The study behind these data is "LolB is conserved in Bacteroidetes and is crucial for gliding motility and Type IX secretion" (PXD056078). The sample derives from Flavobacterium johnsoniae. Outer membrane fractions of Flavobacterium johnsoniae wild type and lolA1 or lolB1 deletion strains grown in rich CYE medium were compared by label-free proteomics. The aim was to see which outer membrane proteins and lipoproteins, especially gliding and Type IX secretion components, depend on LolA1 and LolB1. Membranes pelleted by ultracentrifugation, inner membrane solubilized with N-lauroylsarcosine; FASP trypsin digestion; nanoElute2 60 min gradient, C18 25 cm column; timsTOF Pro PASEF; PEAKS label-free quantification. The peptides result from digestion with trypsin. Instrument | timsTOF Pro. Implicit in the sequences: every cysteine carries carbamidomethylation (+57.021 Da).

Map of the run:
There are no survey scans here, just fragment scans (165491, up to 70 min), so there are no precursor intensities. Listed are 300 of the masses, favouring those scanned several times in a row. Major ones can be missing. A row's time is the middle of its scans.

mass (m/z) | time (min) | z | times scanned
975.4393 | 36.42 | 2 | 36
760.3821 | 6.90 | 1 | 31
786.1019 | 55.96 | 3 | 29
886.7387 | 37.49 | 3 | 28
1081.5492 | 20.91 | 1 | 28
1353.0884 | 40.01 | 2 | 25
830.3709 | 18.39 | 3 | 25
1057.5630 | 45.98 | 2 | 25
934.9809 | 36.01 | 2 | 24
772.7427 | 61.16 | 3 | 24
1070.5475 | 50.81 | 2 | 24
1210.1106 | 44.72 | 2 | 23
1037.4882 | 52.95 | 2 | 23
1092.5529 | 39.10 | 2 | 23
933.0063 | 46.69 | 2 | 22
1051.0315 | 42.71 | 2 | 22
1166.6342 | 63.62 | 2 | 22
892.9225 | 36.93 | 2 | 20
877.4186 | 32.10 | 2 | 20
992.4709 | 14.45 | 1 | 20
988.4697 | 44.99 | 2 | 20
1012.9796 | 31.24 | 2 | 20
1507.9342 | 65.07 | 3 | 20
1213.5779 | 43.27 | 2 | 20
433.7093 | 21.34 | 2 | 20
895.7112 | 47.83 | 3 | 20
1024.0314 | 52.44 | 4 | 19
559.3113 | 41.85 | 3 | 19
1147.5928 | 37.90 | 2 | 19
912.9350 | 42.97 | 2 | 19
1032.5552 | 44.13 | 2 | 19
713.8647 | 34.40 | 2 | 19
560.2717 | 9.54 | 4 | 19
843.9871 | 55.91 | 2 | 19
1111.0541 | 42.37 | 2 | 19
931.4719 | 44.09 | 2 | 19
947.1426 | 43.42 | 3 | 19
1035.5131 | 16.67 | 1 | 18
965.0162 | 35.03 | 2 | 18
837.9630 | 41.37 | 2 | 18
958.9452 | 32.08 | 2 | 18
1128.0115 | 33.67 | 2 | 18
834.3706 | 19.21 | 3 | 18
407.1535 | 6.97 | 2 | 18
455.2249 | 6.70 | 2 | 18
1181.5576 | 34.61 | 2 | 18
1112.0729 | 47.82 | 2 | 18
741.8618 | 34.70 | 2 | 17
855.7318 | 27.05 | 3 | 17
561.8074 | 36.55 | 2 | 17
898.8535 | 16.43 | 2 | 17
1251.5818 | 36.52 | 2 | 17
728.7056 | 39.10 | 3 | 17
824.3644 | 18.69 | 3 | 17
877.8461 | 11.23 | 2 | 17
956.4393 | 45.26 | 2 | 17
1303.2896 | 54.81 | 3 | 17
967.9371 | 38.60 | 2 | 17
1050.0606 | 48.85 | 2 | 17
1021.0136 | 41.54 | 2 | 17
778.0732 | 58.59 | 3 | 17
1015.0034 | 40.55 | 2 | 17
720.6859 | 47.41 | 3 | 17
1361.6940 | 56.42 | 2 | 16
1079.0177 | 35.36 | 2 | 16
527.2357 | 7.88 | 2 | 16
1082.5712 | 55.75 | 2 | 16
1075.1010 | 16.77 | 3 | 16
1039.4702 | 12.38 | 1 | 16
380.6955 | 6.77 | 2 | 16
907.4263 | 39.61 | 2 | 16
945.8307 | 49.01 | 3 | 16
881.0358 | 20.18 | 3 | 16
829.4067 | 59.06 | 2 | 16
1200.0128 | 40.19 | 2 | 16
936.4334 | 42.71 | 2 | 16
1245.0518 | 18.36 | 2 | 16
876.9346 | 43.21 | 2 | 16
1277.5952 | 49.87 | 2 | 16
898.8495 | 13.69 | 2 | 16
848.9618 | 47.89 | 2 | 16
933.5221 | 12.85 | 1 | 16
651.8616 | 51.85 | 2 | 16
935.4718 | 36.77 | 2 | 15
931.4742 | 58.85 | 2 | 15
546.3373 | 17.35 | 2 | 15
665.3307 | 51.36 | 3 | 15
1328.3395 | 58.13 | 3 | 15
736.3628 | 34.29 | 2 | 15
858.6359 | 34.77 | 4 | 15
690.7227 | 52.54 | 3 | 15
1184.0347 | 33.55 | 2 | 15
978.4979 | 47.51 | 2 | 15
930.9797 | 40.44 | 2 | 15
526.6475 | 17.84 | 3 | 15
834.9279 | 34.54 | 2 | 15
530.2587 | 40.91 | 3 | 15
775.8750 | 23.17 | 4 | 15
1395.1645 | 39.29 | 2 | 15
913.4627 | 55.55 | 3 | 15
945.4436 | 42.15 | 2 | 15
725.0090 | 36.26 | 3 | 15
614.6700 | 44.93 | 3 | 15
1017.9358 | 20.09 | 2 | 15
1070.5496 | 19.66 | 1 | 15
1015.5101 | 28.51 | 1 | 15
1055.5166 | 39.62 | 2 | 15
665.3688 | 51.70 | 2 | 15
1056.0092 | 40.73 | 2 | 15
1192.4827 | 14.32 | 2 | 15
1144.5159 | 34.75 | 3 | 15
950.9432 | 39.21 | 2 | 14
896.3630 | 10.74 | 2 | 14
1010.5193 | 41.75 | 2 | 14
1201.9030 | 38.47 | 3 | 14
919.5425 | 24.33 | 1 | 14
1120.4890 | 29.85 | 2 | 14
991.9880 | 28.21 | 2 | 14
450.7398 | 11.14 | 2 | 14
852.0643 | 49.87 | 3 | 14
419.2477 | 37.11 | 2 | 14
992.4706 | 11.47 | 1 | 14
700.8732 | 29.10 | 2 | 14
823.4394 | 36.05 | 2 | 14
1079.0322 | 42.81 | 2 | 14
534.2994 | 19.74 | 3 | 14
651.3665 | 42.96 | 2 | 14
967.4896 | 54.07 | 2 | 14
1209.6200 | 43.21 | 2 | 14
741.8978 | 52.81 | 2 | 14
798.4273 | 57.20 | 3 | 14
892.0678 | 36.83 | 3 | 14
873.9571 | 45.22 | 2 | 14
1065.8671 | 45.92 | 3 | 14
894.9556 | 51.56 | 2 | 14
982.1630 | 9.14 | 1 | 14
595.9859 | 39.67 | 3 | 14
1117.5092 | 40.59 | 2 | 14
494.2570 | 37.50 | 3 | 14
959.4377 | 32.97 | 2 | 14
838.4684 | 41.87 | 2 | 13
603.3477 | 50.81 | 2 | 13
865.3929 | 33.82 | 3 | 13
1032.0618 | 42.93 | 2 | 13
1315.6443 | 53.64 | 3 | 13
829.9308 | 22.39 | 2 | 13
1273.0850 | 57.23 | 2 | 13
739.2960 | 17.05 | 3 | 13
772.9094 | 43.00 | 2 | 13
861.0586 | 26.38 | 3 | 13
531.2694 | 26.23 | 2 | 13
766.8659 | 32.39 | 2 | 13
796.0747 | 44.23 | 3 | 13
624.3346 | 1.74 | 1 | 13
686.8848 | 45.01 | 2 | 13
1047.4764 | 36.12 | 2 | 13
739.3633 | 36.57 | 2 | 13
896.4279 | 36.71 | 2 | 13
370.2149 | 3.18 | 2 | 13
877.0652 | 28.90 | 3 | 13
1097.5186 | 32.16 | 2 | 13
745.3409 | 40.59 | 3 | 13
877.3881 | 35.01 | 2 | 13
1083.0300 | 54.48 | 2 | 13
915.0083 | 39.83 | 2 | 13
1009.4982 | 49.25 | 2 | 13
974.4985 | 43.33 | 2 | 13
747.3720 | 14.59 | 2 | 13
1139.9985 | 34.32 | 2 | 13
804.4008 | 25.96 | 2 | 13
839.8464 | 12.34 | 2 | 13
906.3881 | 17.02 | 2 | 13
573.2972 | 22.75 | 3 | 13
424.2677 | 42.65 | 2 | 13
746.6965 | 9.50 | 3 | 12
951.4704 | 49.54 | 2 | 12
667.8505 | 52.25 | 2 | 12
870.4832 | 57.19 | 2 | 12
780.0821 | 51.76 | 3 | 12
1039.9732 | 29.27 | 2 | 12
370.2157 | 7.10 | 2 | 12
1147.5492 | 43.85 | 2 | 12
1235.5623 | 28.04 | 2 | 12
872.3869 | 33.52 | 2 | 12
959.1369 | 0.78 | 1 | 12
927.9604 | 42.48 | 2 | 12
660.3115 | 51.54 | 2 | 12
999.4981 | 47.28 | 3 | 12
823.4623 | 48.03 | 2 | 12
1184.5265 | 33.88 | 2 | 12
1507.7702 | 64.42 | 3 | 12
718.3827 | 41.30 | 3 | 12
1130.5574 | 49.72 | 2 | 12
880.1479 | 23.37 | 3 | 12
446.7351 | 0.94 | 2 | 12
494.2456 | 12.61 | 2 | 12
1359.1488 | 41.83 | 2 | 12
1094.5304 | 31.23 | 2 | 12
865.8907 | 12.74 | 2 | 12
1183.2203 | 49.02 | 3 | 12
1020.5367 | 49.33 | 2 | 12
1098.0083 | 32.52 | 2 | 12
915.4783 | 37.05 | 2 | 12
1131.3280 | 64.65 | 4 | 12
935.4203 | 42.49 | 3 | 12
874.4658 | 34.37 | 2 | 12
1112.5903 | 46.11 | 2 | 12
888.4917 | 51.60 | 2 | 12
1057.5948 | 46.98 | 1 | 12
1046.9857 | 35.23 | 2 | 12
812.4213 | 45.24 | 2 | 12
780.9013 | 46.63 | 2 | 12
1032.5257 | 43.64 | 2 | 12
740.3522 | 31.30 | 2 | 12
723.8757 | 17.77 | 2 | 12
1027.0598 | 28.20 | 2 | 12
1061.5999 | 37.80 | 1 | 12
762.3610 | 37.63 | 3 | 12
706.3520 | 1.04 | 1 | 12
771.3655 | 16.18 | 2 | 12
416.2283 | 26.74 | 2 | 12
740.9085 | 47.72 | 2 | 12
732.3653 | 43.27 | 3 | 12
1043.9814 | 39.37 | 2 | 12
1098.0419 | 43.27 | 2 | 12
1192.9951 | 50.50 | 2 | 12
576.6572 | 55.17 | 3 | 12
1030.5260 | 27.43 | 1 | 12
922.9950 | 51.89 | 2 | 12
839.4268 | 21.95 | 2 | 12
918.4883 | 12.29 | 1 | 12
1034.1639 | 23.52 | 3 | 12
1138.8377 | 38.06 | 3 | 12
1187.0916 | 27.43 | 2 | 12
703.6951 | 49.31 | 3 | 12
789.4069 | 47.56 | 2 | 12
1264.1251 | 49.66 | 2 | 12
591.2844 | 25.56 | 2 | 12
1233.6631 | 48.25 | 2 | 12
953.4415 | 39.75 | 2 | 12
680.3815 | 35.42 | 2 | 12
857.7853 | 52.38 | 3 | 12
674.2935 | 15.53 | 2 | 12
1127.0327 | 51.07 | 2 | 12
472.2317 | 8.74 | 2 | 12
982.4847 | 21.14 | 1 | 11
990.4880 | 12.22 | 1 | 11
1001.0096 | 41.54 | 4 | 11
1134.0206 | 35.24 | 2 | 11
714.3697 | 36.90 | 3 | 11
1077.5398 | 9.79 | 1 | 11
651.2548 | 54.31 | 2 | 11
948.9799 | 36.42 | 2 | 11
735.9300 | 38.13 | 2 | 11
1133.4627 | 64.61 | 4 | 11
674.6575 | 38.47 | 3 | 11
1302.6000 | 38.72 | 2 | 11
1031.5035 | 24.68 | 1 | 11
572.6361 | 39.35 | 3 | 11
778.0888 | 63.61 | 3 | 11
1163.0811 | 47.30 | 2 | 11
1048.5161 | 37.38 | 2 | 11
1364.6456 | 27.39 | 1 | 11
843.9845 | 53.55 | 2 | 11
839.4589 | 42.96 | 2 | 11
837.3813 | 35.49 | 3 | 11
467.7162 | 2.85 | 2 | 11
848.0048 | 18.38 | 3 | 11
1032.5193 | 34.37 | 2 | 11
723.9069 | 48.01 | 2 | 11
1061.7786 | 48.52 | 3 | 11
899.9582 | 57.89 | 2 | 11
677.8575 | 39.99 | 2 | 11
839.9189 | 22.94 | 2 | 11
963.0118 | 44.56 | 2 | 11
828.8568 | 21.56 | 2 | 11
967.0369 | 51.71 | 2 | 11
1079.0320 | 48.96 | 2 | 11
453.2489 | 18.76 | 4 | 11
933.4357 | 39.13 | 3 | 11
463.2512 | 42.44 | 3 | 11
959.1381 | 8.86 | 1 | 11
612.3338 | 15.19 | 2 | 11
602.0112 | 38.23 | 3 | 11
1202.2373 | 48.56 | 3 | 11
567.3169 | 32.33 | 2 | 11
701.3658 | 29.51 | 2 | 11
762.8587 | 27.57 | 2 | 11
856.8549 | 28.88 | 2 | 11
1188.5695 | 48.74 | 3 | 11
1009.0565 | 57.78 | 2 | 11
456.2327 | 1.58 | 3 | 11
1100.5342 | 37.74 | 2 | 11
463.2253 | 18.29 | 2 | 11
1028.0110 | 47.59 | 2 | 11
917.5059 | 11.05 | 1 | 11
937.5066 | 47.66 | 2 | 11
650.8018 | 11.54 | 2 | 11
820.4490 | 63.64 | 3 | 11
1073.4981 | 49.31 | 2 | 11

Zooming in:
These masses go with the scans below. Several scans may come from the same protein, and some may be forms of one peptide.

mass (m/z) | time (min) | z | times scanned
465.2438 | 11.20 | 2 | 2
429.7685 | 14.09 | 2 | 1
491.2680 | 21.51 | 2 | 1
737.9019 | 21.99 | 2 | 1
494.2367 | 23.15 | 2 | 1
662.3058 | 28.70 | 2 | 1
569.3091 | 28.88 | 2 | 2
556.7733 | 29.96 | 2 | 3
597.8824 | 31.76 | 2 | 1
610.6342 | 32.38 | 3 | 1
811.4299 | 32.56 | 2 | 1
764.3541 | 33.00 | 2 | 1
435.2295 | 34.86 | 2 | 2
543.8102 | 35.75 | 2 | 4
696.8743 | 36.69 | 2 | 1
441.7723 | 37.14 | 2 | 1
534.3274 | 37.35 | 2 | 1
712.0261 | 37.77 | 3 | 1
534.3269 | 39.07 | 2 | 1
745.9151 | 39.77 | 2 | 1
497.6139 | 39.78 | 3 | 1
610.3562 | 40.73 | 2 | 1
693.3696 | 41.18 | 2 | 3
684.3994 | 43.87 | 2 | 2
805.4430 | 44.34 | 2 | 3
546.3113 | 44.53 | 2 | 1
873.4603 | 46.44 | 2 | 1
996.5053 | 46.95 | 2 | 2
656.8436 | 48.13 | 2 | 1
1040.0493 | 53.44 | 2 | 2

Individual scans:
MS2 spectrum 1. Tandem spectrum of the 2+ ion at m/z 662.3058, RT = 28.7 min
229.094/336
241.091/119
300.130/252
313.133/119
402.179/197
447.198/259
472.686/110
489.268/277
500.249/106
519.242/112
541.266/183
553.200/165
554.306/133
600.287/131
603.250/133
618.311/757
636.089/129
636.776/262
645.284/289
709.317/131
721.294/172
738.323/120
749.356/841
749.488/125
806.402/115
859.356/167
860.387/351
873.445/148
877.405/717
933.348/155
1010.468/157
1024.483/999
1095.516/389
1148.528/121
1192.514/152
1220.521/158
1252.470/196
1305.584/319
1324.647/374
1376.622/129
Best candidate: NNAFQMEDLNK
How sure: 99%
Protein: ECF subfamily RNA polymerase sigma-24 subunit (Fjoh_2752, A5FG87)
Assignments: 229.09 b2, 300.13 b3, 447.20 b4, 489.27 y4, 600.29 y5-H2O, 618.31 y5, 749.36 y6, 860.39 y7-NH3, 877.41 y7, 933.35 b8-NH3, 1024.48 y8, 1095.52 y9, 1192.51 y10-NH3

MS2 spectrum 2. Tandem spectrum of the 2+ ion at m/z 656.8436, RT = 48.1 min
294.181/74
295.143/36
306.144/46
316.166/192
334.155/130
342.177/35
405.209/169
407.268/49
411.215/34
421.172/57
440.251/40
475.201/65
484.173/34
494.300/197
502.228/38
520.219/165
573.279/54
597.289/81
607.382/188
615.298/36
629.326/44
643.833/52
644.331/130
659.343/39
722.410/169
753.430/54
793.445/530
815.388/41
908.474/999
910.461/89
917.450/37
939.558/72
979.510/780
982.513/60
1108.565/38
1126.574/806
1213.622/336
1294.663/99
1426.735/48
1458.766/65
Best candidate: VSFADADLSLFK
How sure: 99%
Protein: AsmA-like C-terminal region (SAMN05444388_101196, A0A1M5G061)
Assignments: 294.18 y2, 306.14 int SFA, 316.17 b3-H2O, 405.21 b4, 407.27 y3, 421.17 int SFAD, 494.30 y4, 502.23 b5-H2O, 607.38 y5, 722.41 y6, 793.45 y7, 908.47 y8, 979.51 y9, 1108.57 y10-H2O, 1126.57 y10, 1213.62 y11

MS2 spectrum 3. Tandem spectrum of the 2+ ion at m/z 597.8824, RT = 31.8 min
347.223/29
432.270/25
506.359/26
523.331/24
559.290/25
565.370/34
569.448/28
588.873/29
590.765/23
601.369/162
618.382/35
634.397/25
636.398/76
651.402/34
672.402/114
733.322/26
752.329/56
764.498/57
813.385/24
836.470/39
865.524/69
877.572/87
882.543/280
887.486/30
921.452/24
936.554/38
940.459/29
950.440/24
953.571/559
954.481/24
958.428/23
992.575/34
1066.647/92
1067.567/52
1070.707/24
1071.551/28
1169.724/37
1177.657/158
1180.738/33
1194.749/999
Best candidate: KIAPIAGIINGK
How sure: 99%
Protein: AsmA-like C-terminal region (SAMN05444388_101196, A0A1M5G061)
Assignments: 565.37 int PIAGII, 588.87 prec-H2O²⁺, 601.37 y6, 634.40 b7-NH3, 651.40 b7, 672.40 y7, 764.50 b8, 865.52 y9-NH3, 877.57 b9, 882.54 y9, 936.55 y10-NH3, 953.57 y10, 1066.65 y11, 1194.75 prec

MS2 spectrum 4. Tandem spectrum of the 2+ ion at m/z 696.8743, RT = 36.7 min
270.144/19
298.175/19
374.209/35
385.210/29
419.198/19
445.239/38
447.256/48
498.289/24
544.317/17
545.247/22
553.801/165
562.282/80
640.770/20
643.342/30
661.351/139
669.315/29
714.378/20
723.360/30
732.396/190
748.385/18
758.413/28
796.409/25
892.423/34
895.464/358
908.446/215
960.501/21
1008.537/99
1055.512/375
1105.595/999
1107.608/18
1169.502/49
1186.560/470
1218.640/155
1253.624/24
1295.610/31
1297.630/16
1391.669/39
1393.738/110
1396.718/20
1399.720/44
Best candidate: SSLPIYAVDVNSK
How sure: 99%
Protein: N-(5'-phosphoribosyl)anthranilate isomerase (trpF, A5FA72)
Assignments: 270.14 b3-H2O, 298.18 int SLP, 374.21 int PIY, 385.21 b4, 447.26 y4, 498.29 b5, 544.32 int PIYAV, 545.25 y5-NH3, 562.28 y5, 643.34 b6-H2O, 661.35 b6, 714.38 b7-H2O, 732.40 b7, 895.46 y8, 1008.54 y9, 1105.60 y10

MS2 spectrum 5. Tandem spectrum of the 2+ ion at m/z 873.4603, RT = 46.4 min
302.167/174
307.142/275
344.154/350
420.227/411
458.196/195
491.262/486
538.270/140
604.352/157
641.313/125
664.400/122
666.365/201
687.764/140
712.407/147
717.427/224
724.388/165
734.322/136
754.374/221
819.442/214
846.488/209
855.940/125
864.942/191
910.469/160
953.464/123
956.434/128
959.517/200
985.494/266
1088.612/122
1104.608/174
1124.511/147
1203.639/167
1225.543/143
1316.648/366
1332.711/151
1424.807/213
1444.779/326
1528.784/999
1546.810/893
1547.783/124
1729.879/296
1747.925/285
Best candidate: SITNQNIEELIALCK
How sure: 99%
Protein: ECF subfamily RNA polymerase sigma-24 subunit (Fjoh_2752, A5FG87)
Assignments: 302.17 b3, 307.14 y2, 344.15 int TNQ, 420.23 y3, 458.20 int TNQN, 491.26 y4, 604.35 y5, 717.43 y6, 754.37 b7-NH3, 846.49 y7, 864.94 prec-NH3²⁺, 1088.61 y9, 1528.78 y13-NH3

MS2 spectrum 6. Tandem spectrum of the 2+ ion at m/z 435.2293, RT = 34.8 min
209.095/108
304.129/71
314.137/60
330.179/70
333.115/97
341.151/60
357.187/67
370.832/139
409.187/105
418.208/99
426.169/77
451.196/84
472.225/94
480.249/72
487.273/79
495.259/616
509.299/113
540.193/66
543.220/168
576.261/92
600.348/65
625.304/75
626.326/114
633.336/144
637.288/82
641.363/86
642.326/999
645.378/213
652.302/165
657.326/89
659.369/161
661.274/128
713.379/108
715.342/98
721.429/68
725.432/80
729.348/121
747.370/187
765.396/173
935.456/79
Best candidate: NLFSNFK
How sure: 80%
Protein: N-(5'-phosphoribosyl)anthranilate isomerase (trpF, A5FA72), if the peptide is right
Assignments: 357.19 b3-H2O, 495.26 y4, 625.30 y5-NH3, 642.33 y5

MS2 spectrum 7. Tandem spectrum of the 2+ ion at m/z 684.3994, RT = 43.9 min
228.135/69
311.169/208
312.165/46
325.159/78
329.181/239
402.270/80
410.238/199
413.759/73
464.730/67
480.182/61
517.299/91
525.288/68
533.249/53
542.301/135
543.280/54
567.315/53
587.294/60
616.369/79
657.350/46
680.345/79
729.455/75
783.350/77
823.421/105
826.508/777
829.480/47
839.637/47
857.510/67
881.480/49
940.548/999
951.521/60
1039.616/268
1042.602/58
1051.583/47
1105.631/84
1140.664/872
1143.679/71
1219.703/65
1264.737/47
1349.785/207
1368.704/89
Best candidate: NITVNPLVDAALK
How sure: 99%
Protein: AsmA-like C-terminal region (SAMN05444388_101196, A0A1M5G061)
Assignments: 228.14 b2, 311.17 b3-H2O, 329.18 b3, 402.27 y4, 410.24 b4-H2O, 413.76 y8²⁺, 517.30 y5, 542.30 b5, 567.32 int PLVDAA, 616.37 y6, 729.46 y7, 826.51 y8, 940.55 y9, 1039.62 y10, 1140.66 y11

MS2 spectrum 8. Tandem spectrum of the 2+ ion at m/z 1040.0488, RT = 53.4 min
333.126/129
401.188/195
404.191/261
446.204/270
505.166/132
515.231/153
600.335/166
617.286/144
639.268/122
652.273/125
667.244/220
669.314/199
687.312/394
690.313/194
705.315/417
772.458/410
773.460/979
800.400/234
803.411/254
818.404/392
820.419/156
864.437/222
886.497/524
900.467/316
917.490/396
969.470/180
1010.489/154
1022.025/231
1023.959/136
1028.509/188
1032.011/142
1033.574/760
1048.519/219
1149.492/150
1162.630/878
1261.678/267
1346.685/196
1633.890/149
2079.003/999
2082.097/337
Best candidate: SMNISTALVEFNPSTINLK
How sure: 90%
Protein: AsmA-like C-terminal region (SAMN05444388_101196, A0A1M5G061)
Assignments: 333.13 b3, 446.20 b4, 515.23 b5-H2O, 687.31 b7-H2O, 705.32 b7, 772.46 y7, 800.40 b8-H2O, 818.40 b8, 886.50 y8, 900.47 b9-NH3, 917.49 b9, 1028.51 b10-H2O, 1033.57 y9, 1162.63 y10, 1261.68 y11, 1633.89 y15

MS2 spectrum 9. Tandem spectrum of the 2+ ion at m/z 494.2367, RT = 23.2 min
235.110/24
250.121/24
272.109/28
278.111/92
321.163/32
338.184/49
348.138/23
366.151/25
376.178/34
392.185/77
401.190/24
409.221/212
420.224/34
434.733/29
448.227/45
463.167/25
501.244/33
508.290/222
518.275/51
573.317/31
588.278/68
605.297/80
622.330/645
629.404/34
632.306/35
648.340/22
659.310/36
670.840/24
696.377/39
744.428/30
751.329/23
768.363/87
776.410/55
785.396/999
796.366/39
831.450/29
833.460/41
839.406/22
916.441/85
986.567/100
Best candidate: AMYNVAYR
How sure: 99%
Protein: ECF subfamily RNA polymerase sigma-24 subunit (Fjoh_2752, A5FG87)
Assignments: 235.11 int AY, 338.18 y2, 348.14 b3-H2O, 366.15 b3, 409.22 y3, 463.17 b4-NH3, 508.29 y4, 622.33 y5, 768.36 y6-NH3, 785.40 y6, 916.44 y7

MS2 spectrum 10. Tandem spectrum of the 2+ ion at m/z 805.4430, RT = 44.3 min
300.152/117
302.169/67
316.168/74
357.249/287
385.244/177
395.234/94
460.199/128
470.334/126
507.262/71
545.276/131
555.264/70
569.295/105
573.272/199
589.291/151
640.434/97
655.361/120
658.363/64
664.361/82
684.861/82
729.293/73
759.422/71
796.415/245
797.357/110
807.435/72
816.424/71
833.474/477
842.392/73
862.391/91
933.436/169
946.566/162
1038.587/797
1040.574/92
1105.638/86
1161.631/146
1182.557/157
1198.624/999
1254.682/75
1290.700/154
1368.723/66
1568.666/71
Best candidate: TSIFGGTIGLTGAVSTK
How sure: 90%
Protein: AsmA-like C-terminal region (SAMN05444388_101196, A0A1M5G061)
Assignments: 302.17 b3, 545.28 b6-H2O, 759.42 y8-NH3, 816.42 b9-H2O, 833.47 y9, 946.57 y10, 1161.63 y13, 1290.70 y14-H2O

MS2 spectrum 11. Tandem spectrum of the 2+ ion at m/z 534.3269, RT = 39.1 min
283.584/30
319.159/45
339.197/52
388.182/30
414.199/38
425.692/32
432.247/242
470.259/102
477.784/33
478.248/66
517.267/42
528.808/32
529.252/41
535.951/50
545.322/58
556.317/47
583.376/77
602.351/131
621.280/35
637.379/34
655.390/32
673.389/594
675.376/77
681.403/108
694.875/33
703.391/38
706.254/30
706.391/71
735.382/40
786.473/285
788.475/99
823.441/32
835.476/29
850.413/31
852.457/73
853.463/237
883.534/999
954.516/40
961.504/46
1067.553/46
Best candidate: IAPIAGIIN(deam)GK
How sure: 95%
Protein: AsmA-like C-terminal region (SAMN05444388_101196, A0A1M5G061)
Assignments: 319.16 y3, 432.25 y4, 477.78 y10²⁺, 545.32 y5, 602.35 y6, 673.39 y7, 786.47 y8, 883.53 y9

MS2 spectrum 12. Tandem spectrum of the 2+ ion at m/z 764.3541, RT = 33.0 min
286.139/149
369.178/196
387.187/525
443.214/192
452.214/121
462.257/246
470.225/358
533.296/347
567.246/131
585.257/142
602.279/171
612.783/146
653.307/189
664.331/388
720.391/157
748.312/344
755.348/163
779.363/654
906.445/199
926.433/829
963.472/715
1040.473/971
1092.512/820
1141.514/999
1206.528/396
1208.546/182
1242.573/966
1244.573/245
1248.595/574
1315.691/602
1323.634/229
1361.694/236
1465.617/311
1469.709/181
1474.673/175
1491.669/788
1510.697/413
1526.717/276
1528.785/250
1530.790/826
Best candidate: ADVTTNFDMASVEK
How sure: 99%
Protein: AsmA-like C-terminal region (SAMN05444388_101196, A0A1M5G061)
Assignments: 286.14 b3, 369.18 b4-H2O, 387.19 b4, 462.26 y4, 470.23 b5-H2O, 533.30 y5, 585.26 b6-NH3, 602.28 b6, 612.78 y11-H2O²⁺, 664.33 y6, 755.35 prec-H2O²⁺, 779.36 y7, 926.43 y8, 1040.47 y9, 1141.51 y10, 1242.57 y11, 1323.63 y12-H2O

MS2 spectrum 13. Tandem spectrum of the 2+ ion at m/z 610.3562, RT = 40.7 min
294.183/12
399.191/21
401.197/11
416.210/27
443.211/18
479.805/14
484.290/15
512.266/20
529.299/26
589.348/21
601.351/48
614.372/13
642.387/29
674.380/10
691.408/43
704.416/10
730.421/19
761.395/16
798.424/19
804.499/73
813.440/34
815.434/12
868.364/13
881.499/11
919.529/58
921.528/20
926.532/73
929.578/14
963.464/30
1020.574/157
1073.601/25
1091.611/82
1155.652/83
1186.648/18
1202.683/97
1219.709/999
Best candidate: KATDLINGLFK
How sure: 99%
Protein: AsmA-like C-terminal region (SAMN05444388_101196, A0A1M5G061)
Assignments: 294.18 y2, 399.19 b4-NH3, 416.21 b4, 512.27 b5-NH3, 529.30 b5, 601.35 prec-H2O²⁺, 642.39 b6, 674.38 y6-NH3, 691.41 y6, 804.50 y7, 813.44 b8, 919.53 y8, 926.53 b9, 1020.57 y9, 1073.60 b10, 1091.61 y10, 1219.71 prec

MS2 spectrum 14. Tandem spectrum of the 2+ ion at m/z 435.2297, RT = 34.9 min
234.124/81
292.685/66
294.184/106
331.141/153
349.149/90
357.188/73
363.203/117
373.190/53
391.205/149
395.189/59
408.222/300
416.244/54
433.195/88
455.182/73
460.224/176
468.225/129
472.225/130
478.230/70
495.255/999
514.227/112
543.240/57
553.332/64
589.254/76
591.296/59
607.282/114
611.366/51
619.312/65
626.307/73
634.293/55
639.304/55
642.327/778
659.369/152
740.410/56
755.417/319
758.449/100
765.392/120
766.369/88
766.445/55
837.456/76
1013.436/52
Best candidate: NLFSNFK
How sure: 99%
Protein: N-(5'-phosphoribosyl)anthranilate isomerase (trpF, A5FA72)
Assignments: 294.18 y2, 331.14 int FSN-H2O, 349.15 int FSN, 357.19 b3-H2O, 391.21 y3-NH3, 408.22 y3, 478.23 y4-NH3, 495.26 y4, 642.33 y5, 755.42 y6

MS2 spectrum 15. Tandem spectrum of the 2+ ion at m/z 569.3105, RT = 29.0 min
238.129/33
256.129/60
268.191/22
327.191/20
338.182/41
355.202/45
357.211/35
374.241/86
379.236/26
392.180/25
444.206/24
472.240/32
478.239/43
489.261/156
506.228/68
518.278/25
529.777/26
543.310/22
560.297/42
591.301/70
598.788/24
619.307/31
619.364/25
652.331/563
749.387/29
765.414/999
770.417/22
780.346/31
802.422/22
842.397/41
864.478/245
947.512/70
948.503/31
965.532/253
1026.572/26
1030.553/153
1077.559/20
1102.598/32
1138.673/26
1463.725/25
Best candidate: ATTVLYDNLK
How sure: 99%
Protein: AsmA-like C-terminal region (SAMN05444388_101196, A0A1M5G061)
Assignments: 256.13 b3-H2O, 355.20 b4-H2O, 357.21 y3-NH3, 374.24 y3, 392.18 int LYD, 472.24 y4-NH3, 489.26 y4, 506.23 int LYDN, 652.33 y5, 765.41 y6, 864.48 y7, 947.51 y8-H2O, 948.50 y8-NH3, 965.53 y8

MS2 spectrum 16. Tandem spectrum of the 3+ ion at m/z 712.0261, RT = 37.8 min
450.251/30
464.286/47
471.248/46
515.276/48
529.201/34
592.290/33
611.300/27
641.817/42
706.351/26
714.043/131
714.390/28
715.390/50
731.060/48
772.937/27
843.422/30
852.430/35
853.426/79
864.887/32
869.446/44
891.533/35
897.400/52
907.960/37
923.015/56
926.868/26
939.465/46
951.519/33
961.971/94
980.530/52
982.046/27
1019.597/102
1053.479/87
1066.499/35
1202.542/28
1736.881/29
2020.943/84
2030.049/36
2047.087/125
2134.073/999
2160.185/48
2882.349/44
Best candidate: IVKDEHFAQDVMQEGFLK
How sure: 90%
Protein: ECF subfamily RNA polymerase sigma-24 subunit (Fjoh_2752, A5FG87)
Assignments: 464.29 y4, 592.29 b10²⁺, 641.82 b11²⁺, 706.35 prec-NH3³⁺, 852.43 y7, 869.45 b7, 897.40 y15²⁺, 1066.50 y9, 2020.94 y17

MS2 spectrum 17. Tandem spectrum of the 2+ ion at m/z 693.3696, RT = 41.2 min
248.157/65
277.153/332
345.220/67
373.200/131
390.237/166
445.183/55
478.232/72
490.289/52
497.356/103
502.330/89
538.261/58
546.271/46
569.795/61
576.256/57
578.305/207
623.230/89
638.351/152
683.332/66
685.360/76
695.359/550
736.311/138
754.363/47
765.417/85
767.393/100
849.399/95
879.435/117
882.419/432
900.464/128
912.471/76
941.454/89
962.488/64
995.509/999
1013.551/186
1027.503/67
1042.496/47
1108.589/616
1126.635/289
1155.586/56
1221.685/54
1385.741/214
Best candidate: CVLIDDEPLAIK
How sure: 90%
Protein: Two component transcriptional regulator, LytTR family (Fjoh_4564, A5FB58)
Assignments: 900.46 y8, 1013.55 y9, 1126.64 y10, 1385.74 prec
Another precursor seems to contribute: YLILDESQYIK [z=2] - 277.15 b2, 390.24 b3, 638.35 y5, 767.39 y6, 882.42 y7, 962.49 b8, 995.51 y8, 1108.59 y9

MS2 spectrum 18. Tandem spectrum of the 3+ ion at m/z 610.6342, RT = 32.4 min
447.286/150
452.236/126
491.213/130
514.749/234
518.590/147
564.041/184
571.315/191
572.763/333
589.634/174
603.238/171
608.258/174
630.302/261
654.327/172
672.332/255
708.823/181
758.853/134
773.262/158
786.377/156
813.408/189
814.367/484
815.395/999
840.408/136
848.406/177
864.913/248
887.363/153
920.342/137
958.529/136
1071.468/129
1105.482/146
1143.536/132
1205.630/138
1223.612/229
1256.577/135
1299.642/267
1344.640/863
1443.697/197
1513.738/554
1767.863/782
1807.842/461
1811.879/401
Best candidate: TTANVSLDMDKVNYMK
How sure: 90%
Protein: AsmA-like C-terminal region (SAMN05444388_101196, A0A1M5G061)
Assignments: 514.75 y8²⁺, 654.33 y5, 672.33 y11²⁺, 864.91 y15²⁺, 1143.54 y9, 1256.58 y10

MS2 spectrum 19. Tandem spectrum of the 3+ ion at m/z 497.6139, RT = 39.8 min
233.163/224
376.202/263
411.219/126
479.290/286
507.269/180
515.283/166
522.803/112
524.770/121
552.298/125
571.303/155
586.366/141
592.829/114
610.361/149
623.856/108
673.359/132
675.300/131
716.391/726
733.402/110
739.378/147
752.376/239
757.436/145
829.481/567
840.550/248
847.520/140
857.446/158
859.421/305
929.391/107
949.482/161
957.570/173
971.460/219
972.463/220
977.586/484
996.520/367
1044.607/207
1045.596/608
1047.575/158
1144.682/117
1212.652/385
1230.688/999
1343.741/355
Best candidate: FLDASKLNLNDLK
How sure: 99%
Protein: AsmA-like C-terminal region (SAMN05444388_101196, A0A1M5G061)
Assignments: 233.16 a2, 479.29 y8²⁺, 522.80 y9²⁺, 716.39 y6, 757.44 b7-H2O, 829.48 y7, 957.57 y8, 1044.61 y9, 1212.65 y11-H2O, 1230.69 y11, 1343.74 y12

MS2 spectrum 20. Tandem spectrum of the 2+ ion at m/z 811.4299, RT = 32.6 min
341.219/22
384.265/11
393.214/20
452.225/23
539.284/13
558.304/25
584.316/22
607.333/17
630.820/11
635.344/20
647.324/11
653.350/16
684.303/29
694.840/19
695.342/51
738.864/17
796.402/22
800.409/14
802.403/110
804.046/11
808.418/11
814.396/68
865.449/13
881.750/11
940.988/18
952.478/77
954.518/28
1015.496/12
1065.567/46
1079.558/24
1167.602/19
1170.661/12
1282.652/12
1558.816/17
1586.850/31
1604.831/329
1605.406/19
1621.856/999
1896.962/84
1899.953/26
Best candidate: QVLDTISGLKDNYR
How sure: 90%
Protein: ECF subfamily RNA polymerase sigma-24 subunit (Fjoh_2752, A5FG87)
Assignments: 341.22 b3, 452.23 y3, 539.28 b5-H2O, 653.35 b6-NH3, 695.34 y5, 808.42 y6, 865.45 y7, 952.48 y8, 1065.57 y9, 1621.86 prec

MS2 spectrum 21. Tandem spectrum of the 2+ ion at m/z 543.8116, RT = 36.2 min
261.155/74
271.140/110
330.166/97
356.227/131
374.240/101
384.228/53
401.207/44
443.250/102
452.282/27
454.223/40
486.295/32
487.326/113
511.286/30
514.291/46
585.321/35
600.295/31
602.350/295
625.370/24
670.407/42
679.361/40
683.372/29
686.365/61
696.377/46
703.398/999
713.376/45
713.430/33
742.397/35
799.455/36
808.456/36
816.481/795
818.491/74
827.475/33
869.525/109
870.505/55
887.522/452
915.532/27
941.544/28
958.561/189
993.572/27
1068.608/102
Best candidate: GAAALTDLINK
How sure: 99%
Protein: AsmA-like C-terminal region (SAMN05444388_101196, A0A1M5G061)
Assignments: 261.16 y2, 271.14 b4, 330.17 int LTD, 356.23 y3-H2O, 374.24 y3, 384.23 b5, 443.25 int LTDL, 487.33 y4, 585.32 y5-NH3, 600.30 b7, 602.35 y5, 686.37 y6-NH3, 703.40 y6, 713.38 b8, 799.46 y7-NH3, 808.46 b9-H2O, 816.48 y7, 870.51 y8-NH3, 887.52 y8, 941.54 y9-NH3, 958.56 y9

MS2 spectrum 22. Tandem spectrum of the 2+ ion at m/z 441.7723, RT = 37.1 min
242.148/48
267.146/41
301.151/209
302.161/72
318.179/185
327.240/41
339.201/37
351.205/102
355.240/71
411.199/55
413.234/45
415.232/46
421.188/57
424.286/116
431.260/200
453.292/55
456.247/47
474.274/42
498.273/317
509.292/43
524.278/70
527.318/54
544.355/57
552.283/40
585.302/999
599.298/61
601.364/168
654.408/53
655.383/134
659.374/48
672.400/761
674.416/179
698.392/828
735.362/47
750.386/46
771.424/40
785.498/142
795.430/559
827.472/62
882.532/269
Best candidate: PIAGIINGK
How sure: 99%
Protein: AsmA-like C-terminal region (SAMN05444388_101196, A0A1M5G061)
Assignments: 242.15 int IAG, 301.15 y3-NH3, 318.18 y3, 339.20 b4, 431.26 y4, 527.32 y5-NH3, 601.36 y6, 655.38 y7-NH3, 672.40 y7, 785.50 y8, 882.53 prec

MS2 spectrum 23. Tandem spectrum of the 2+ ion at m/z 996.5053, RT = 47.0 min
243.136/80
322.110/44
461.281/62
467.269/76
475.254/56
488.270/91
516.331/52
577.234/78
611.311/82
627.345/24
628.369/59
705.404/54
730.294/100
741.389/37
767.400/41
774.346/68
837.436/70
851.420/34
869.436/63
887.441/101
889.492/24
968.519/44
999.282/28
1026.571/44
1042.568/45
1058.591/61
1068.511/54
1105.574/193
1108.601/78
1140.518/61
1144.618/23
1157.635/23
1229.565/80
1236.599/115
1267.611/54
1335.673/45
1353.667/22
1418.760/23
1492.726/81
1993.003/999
Best candidate: IEESDSILSESIDLNSLK
How sure: 90%
Protein: ECF subfamily RNA polymerase sigma-24 subunit (Fjoh_2752, A5FG87)
Assignments: 243.14 b2, 461.28 y4, 767.40 y14²⁺, 774.35 b7, 869.44 b8-H2O, 887.44 b8, 889.49 y8, 1105.57 y10, 1418.76 y13

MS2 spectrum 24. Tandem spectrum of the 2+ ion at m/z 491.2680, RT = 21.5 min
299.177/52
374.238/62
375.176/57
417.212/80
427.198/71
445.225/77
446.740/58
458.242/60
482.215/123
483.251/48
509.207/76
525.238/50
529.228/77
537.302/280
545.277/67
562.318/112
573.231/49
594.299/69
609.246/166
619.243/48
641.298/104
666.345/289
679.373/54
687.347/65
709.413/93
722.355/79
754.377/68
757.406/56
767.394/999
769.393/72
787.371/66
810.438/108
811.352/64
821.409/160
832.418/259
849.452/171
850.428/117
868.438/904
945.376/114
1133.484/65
Best candidate: ITTEYNLK
How sure: 99%
Protein: Two component transcriptional regulator, LytTR family (Fjoh_4564, A5FB58)
Assignments: 374.24 y3, 445.23 b4, 537.30 y4, 666.35 y5, 767.39 y6, 850.43 y7-H2O, 868.44 y7

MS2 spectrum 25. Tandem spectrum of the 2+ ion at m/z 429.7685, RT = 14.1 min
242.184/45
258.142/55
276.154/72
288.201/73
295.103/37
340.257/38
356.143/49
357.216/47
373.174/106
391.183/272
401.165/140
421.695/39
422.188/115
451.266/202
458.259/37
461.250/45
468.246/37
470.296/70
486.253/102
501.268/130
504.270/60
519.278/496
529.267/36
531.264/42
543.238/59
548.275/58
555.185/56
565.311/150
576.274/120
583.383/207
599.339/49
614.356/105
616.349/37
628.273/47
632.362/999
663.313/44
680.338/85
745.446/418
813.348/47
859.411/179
Best candidate: LIIKDEK
How sure: 90%
Protein: AsmA-like C-terminal region (SAMN05444388_101196, A0A1M5G061)
Assignments: 258.14 y2-H2O, 276.15 y2, 340.26 b3, 357.22 int IKD, 373.17 y3-H2O, 391.18 y3, 470.30 int IIKD, 486.25 int IKDE, 501.27 y4-H2O, 519.28 y4, 583.38 b5, 614.36 y5-H2O, 632.36 y5, 745.45 y6

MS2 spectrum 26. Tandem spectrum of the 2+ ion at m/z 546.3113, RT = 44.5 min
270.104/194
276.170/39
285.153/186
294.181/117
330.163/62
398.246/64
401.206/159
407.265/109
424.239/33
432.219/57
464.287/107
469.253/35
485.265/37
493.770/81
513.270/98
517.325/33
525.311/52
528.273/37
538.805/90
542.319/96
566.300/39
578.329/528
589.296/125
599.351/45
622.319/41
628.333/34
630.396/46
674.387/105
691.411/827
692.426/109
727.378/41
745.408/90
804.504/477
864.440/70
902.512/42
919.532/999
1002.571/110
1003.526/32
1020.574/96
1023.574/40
Compared with scan 13, the neutral mass is about 128.09 Da lighter. The peaks in common include scan 13's y2, y6, y7, y8 and y9. Moved by the same mass: scan 13's b5 to 401.21 (b4 here).
Best candidate: ATDLINGLFK
How sure: 99%
Protein: AsmA-like C-terminal region (SAMN05444388_101196, A0A1M5G061)
Assignments: 270.10 b3-H2O, 276.17 y2-H2O, 294.18 y2, 401.21 b4, 407.27 y3, 464.29 y4, 578.33 y5, 628.33 b6, 674.39 y6-NH3, 691.41 y6, 804.50 y7, 902.51 y8-NH3, 919.53 y8, 1002.57 y9-H2O, 1020.57 y9

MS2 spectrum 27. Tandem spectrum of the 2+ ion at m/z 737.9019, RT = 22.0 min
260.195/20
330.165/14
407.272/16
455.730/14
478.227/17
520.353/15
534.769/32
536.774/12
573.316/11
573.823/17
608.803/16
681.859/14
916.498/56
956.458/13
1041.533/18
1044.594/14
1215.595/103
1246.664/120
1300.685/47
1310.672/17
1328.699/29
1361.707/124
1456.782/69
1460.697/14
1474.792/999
Best candidate: IDTTKGDSHIFIK
How sure: 99%
Protein: Two component transcriptional regulator, LytTR family (Fjoh_4564, A5FB58)
Assignments: 260.20 y2, 330.17 b3, 407.27 y3, 478.23 b9²⁺, 520.35 y4, 534.77 b10²⁺, 573.32 y10²⁺, 916.50 y8, 1044.59 y9, 1215.60 b11, 1246.66 y11, 1300.69 a12, 1310.67 b12-H2O, 1328.70 b12, 1361.71 y12, 1474.79 prec

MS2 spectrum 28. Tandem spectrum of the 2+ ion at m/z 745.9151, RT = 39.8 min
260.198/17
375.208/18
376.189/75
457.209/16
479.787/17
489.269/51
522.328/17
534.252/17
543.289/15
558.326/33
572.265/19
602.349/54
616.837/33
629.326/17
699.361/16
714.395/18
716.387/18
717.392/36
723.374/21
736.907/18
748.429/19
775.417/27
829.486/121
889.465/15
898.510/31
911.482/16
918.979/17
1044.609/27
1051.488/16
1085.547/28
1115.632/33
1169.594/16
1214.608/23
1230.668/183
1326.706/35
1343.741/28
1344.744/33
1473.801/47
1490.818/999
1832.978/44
Same neutral mass as scan 19, at another charge and at about the same time. Recurring here: that scan's y6, y7, y9, y11 and y12.
Best candidate: FLDASKLNLNDLK
How sure: 99%
Protein: AsmA-like C-terminal region (SAMN05444388_101196, A0A1M5G061)
Assignments: 260.20 y2, 376.19 b3, 489.27 y4, 534.25 b5, 558.33 y10²⁺, 602.35 y5, 699.36 y6-NH3, 716.39 y6, 736.91 prec-H2O²⁺, 829.49 y7, 889.47 b8, 1044.61 y9, 1115.63 y10, 1214.61 b11-NH3, 1230.67 y11, 1326.71 b12-H2O, 1343.74 y12, 1344.74 y12 M+1, 1490.82 prec

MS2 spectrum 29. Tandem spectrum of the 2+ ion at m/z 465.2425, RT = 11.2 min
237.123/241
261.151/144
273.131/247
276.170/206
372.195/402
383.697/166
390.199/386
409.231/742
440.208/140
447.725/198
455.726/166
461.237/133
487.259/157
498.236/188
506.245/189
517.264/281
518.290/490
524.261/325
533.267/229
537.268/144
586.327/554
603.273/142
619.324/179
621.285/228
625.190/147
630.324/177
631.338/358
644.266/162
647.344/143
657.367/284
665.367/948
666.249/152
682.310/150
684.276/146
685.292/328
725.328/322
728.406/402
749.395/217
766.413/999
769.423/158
Best candidate: YTFKENK
How sure: 99%
Protein: AsmA-like C-terminal region (SAMN05444388_101196, A0A1M5G061)
Assignments: 237.12 a2, 261.15 y2, 372.20 y3-H2O, 390.20 y3, 518.29 y4, 647.34 y5-H2O, 665.37 y5, 749.40 y6-NH3, 766.41 y6

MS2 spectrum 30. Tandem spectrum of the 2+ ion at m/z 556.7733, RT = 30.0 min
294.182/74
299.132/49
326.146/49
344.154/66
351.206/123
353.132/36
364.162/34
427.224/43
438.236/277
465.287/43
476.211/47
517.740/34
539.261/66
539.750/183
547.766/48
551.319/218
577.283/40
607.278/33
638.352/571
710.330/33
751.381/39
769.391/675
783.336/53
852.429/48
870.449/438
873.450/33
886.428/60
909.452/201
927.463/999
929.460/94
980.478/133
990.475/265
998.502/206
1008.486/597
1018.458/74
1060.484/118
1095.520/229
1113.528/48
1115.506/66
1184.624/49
Best candidate: NAGTMSLSGFK
How sure: 99%
Protein: AsmA-like C-terminal region (SAMN05444388_101196, A0A1M5G061)
Assignments: 294.18 y2, 326.15 b4-H2O, 344.15 b4, 351.21 y3, 438.24 y4, 547.77 prec-H2O²⁺, 551.32 y5, 638.35 y6, 751.38 y7-H2O, 769.39 y7, 852.43 y8-H2O, 870.45 y8, 909.45 y9-H2O, 927.46 y9, 980.48 y10-H2O, 998.50 y10

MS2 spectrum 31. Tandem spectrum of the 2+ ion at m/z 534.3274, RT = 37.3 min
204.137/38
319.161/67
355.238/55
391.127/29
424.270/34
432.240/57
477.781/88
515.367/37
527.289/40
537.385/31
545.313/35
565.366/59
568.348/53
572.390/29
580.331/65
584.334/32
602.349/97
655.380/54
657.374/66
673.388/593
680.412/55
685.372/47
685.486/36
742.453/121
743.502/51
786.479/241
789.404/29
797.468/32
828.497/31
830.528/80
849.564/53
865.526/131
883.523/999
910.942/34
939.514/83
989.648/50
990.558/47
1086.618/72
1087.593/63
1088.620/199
The same precursor as scan 11, but 2 min earlier. Recurring here: that scan's y3, y4, y6, y7, y8, y9 and y10²⁺.
Best candidate: IAPIAGIIN(deam)GK
How sure: 98%
Protein: AsmA-like C-terminal region (SAMN05444388_101196, A0A1M5G061)
Assignments: 204.14 y2, 319.16 y3, 432.24 y4, 477.78 y10²⁺, 565.37 int PIAGII, 602.35 y6, 673.39 y7, 786.48 y8, 883.52 y9

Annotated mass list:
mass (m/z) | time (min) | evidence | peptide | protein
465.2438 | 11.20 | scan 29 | YTFKENK | AsmA-like C-terminal region (A0A1M5G061)
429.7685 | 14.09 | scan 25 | LIIKDEK | AsmA-like C-terminal region (A0A1M5G061)
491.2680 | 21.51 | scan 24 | ITTEYNLK | Two component transcriptional regulator, LytTR family (A5FB58)
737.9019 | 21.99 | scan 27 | IDTTKGDSHIFIK | Two component transcriptional regulator, LytTR family (A5FB58)
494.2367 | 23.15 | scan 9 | AMYNVAYR | ECF subfamily RNA polymerase sigma-24 subunit (A5FG87)
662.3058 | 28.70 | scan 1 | NNAFQMEDLNK | ECF subfamily RNA polymerase sigma-24 subunit (A5FG87)
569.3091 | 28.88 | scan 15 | ATTVLYDNLK | AsmA-like C-terminal region (A0A1M5G061)
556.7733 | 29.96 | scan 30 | NAGTMSLSGFK | AsmA-like C-terminal region (A0A1M5G061)
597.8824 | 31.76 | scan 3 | KIAPIAGIINGK | AsmA-like C-terminal region (A0A1M5G061)
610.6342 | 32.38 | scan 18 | TTANVSLDMDKVNYMK | AsmA-like C-terminal region (A0A1M5G061)
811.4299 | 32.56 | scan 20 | QVLDTISGLKDNYR | ECF subfamily RNA polymerase sigma-24 subunit (A5FG87)
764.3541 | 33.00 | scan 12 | ADVTTNFDMASVEK | AsmA-like C-terminal region (A0A1M5G061)
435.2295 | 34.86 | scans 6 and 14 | NLFSNFK | trpF
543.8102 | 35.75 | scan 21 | GAAALTDLINK | AsmA-like C-terminal region (A0A1M5G061)
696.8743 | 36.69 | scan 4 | SSLPIYAVDVNSK | trpF
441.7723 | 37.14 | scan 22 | PIAGIINGK | AsmA-like C-terminal region (A0A1M5G061)
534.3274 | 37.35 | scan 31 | IAPIAGIIN(deam)GK | AsmA-like C-terminal region (A0A1M5G061)
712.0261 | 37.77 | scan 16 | IVKDEHFAQDVMQEGFLK | ECF subfamily RNA polymerase sigma-24 subunit (A5FG87)
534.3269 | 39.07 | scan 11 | IAPIAGIIN(deam)GK | AsmA-like C-terminal region (A0A1M5G061)
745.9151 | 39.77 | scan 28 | FLDASKLNLNDLK | AsmA-like C-terminal region (A0A1M5G061)
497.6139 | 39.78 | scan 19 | FLDASKLNLNDLK | AsmA-like C-terminal region (A0A1M5G061)
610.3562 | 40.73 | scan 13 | KATDLINGLFK | AsmA-like C-terminal region (A0A1M5G061)
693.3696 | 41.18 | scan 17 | CVLIDDEPLAIK | Two component transcriptional regulator, LytTR family (A5FB58)
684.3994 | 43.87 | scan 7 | NITVNPLVDAALK | AsmA-like C-terminal region (A0A1M5G061)
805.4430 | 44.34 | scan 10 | TSIFGGTIGLTGAVSTK | AsmA-like C-terminal region (A0A1M5G061)
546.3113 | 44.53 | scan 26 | ATDLINGLFK | AsmA-like C-terminal region (A0A1M5G061)
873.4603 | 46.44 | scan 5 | SITNQNIEELIALCK | ECF subfamily RNA polymerase sigma-24 subunit (A5FG87)
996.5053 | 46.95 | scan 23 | IEESDSILSESIDLNSLK | ECF subfamily RNA polymerase sigma-24 subunit (A5FG87)
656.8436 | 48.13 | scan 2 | VSFADADLSLFK | AsmA-like C-terminal region (A0A1M5G061)
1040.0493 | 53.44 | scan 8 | SMNISTALVEFNPSTINLK | AsmA-like C-terminal region (A0A1M5G061)

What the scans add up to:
- Scans 1, 5, 9, 16, 20 and 23: 6 peptides of ECF subfamily RNA polymerase sigma-24 subunit (Fjoh_2752, A5FG87). These scans cover residues 2-16, 33-58, 91-101, 106-123 and 126-139 of its 188 residues.
- Scans 2, 3, 7, 8, 10, 11, 12, 13, 15, 18, 19, 21, 22, 25, 26, 28, 29, 30 and 31: 17 peptides of AsmA-like C-terminal region (SAMN05444388_101196, A0A1M5G061). These scans cover residues 47-58, 199-214, 233-239, 378-390, 416-429, 437-447, 455-473, 554-563, 571-577, 585-601, 630-641, 694-706, 819-829 and 854-864 of its 867 residues.
- Scans 4 and 14: 2 peptides of N-(5'-phosphoribosyl)anthranilate isomerase (trpF, A5FA72). These scans cover residues 173-185 and 196-202 of its 210 residues. Scan 6 may belong here too.
- Scans 17, 24 and 27: 3 peptides of Two component transcriptional regulator, LytTR family (Fjoh_4564, A5FB58). These scans cover residues 5-16, 114-121 and 126-138 of its 233 residues.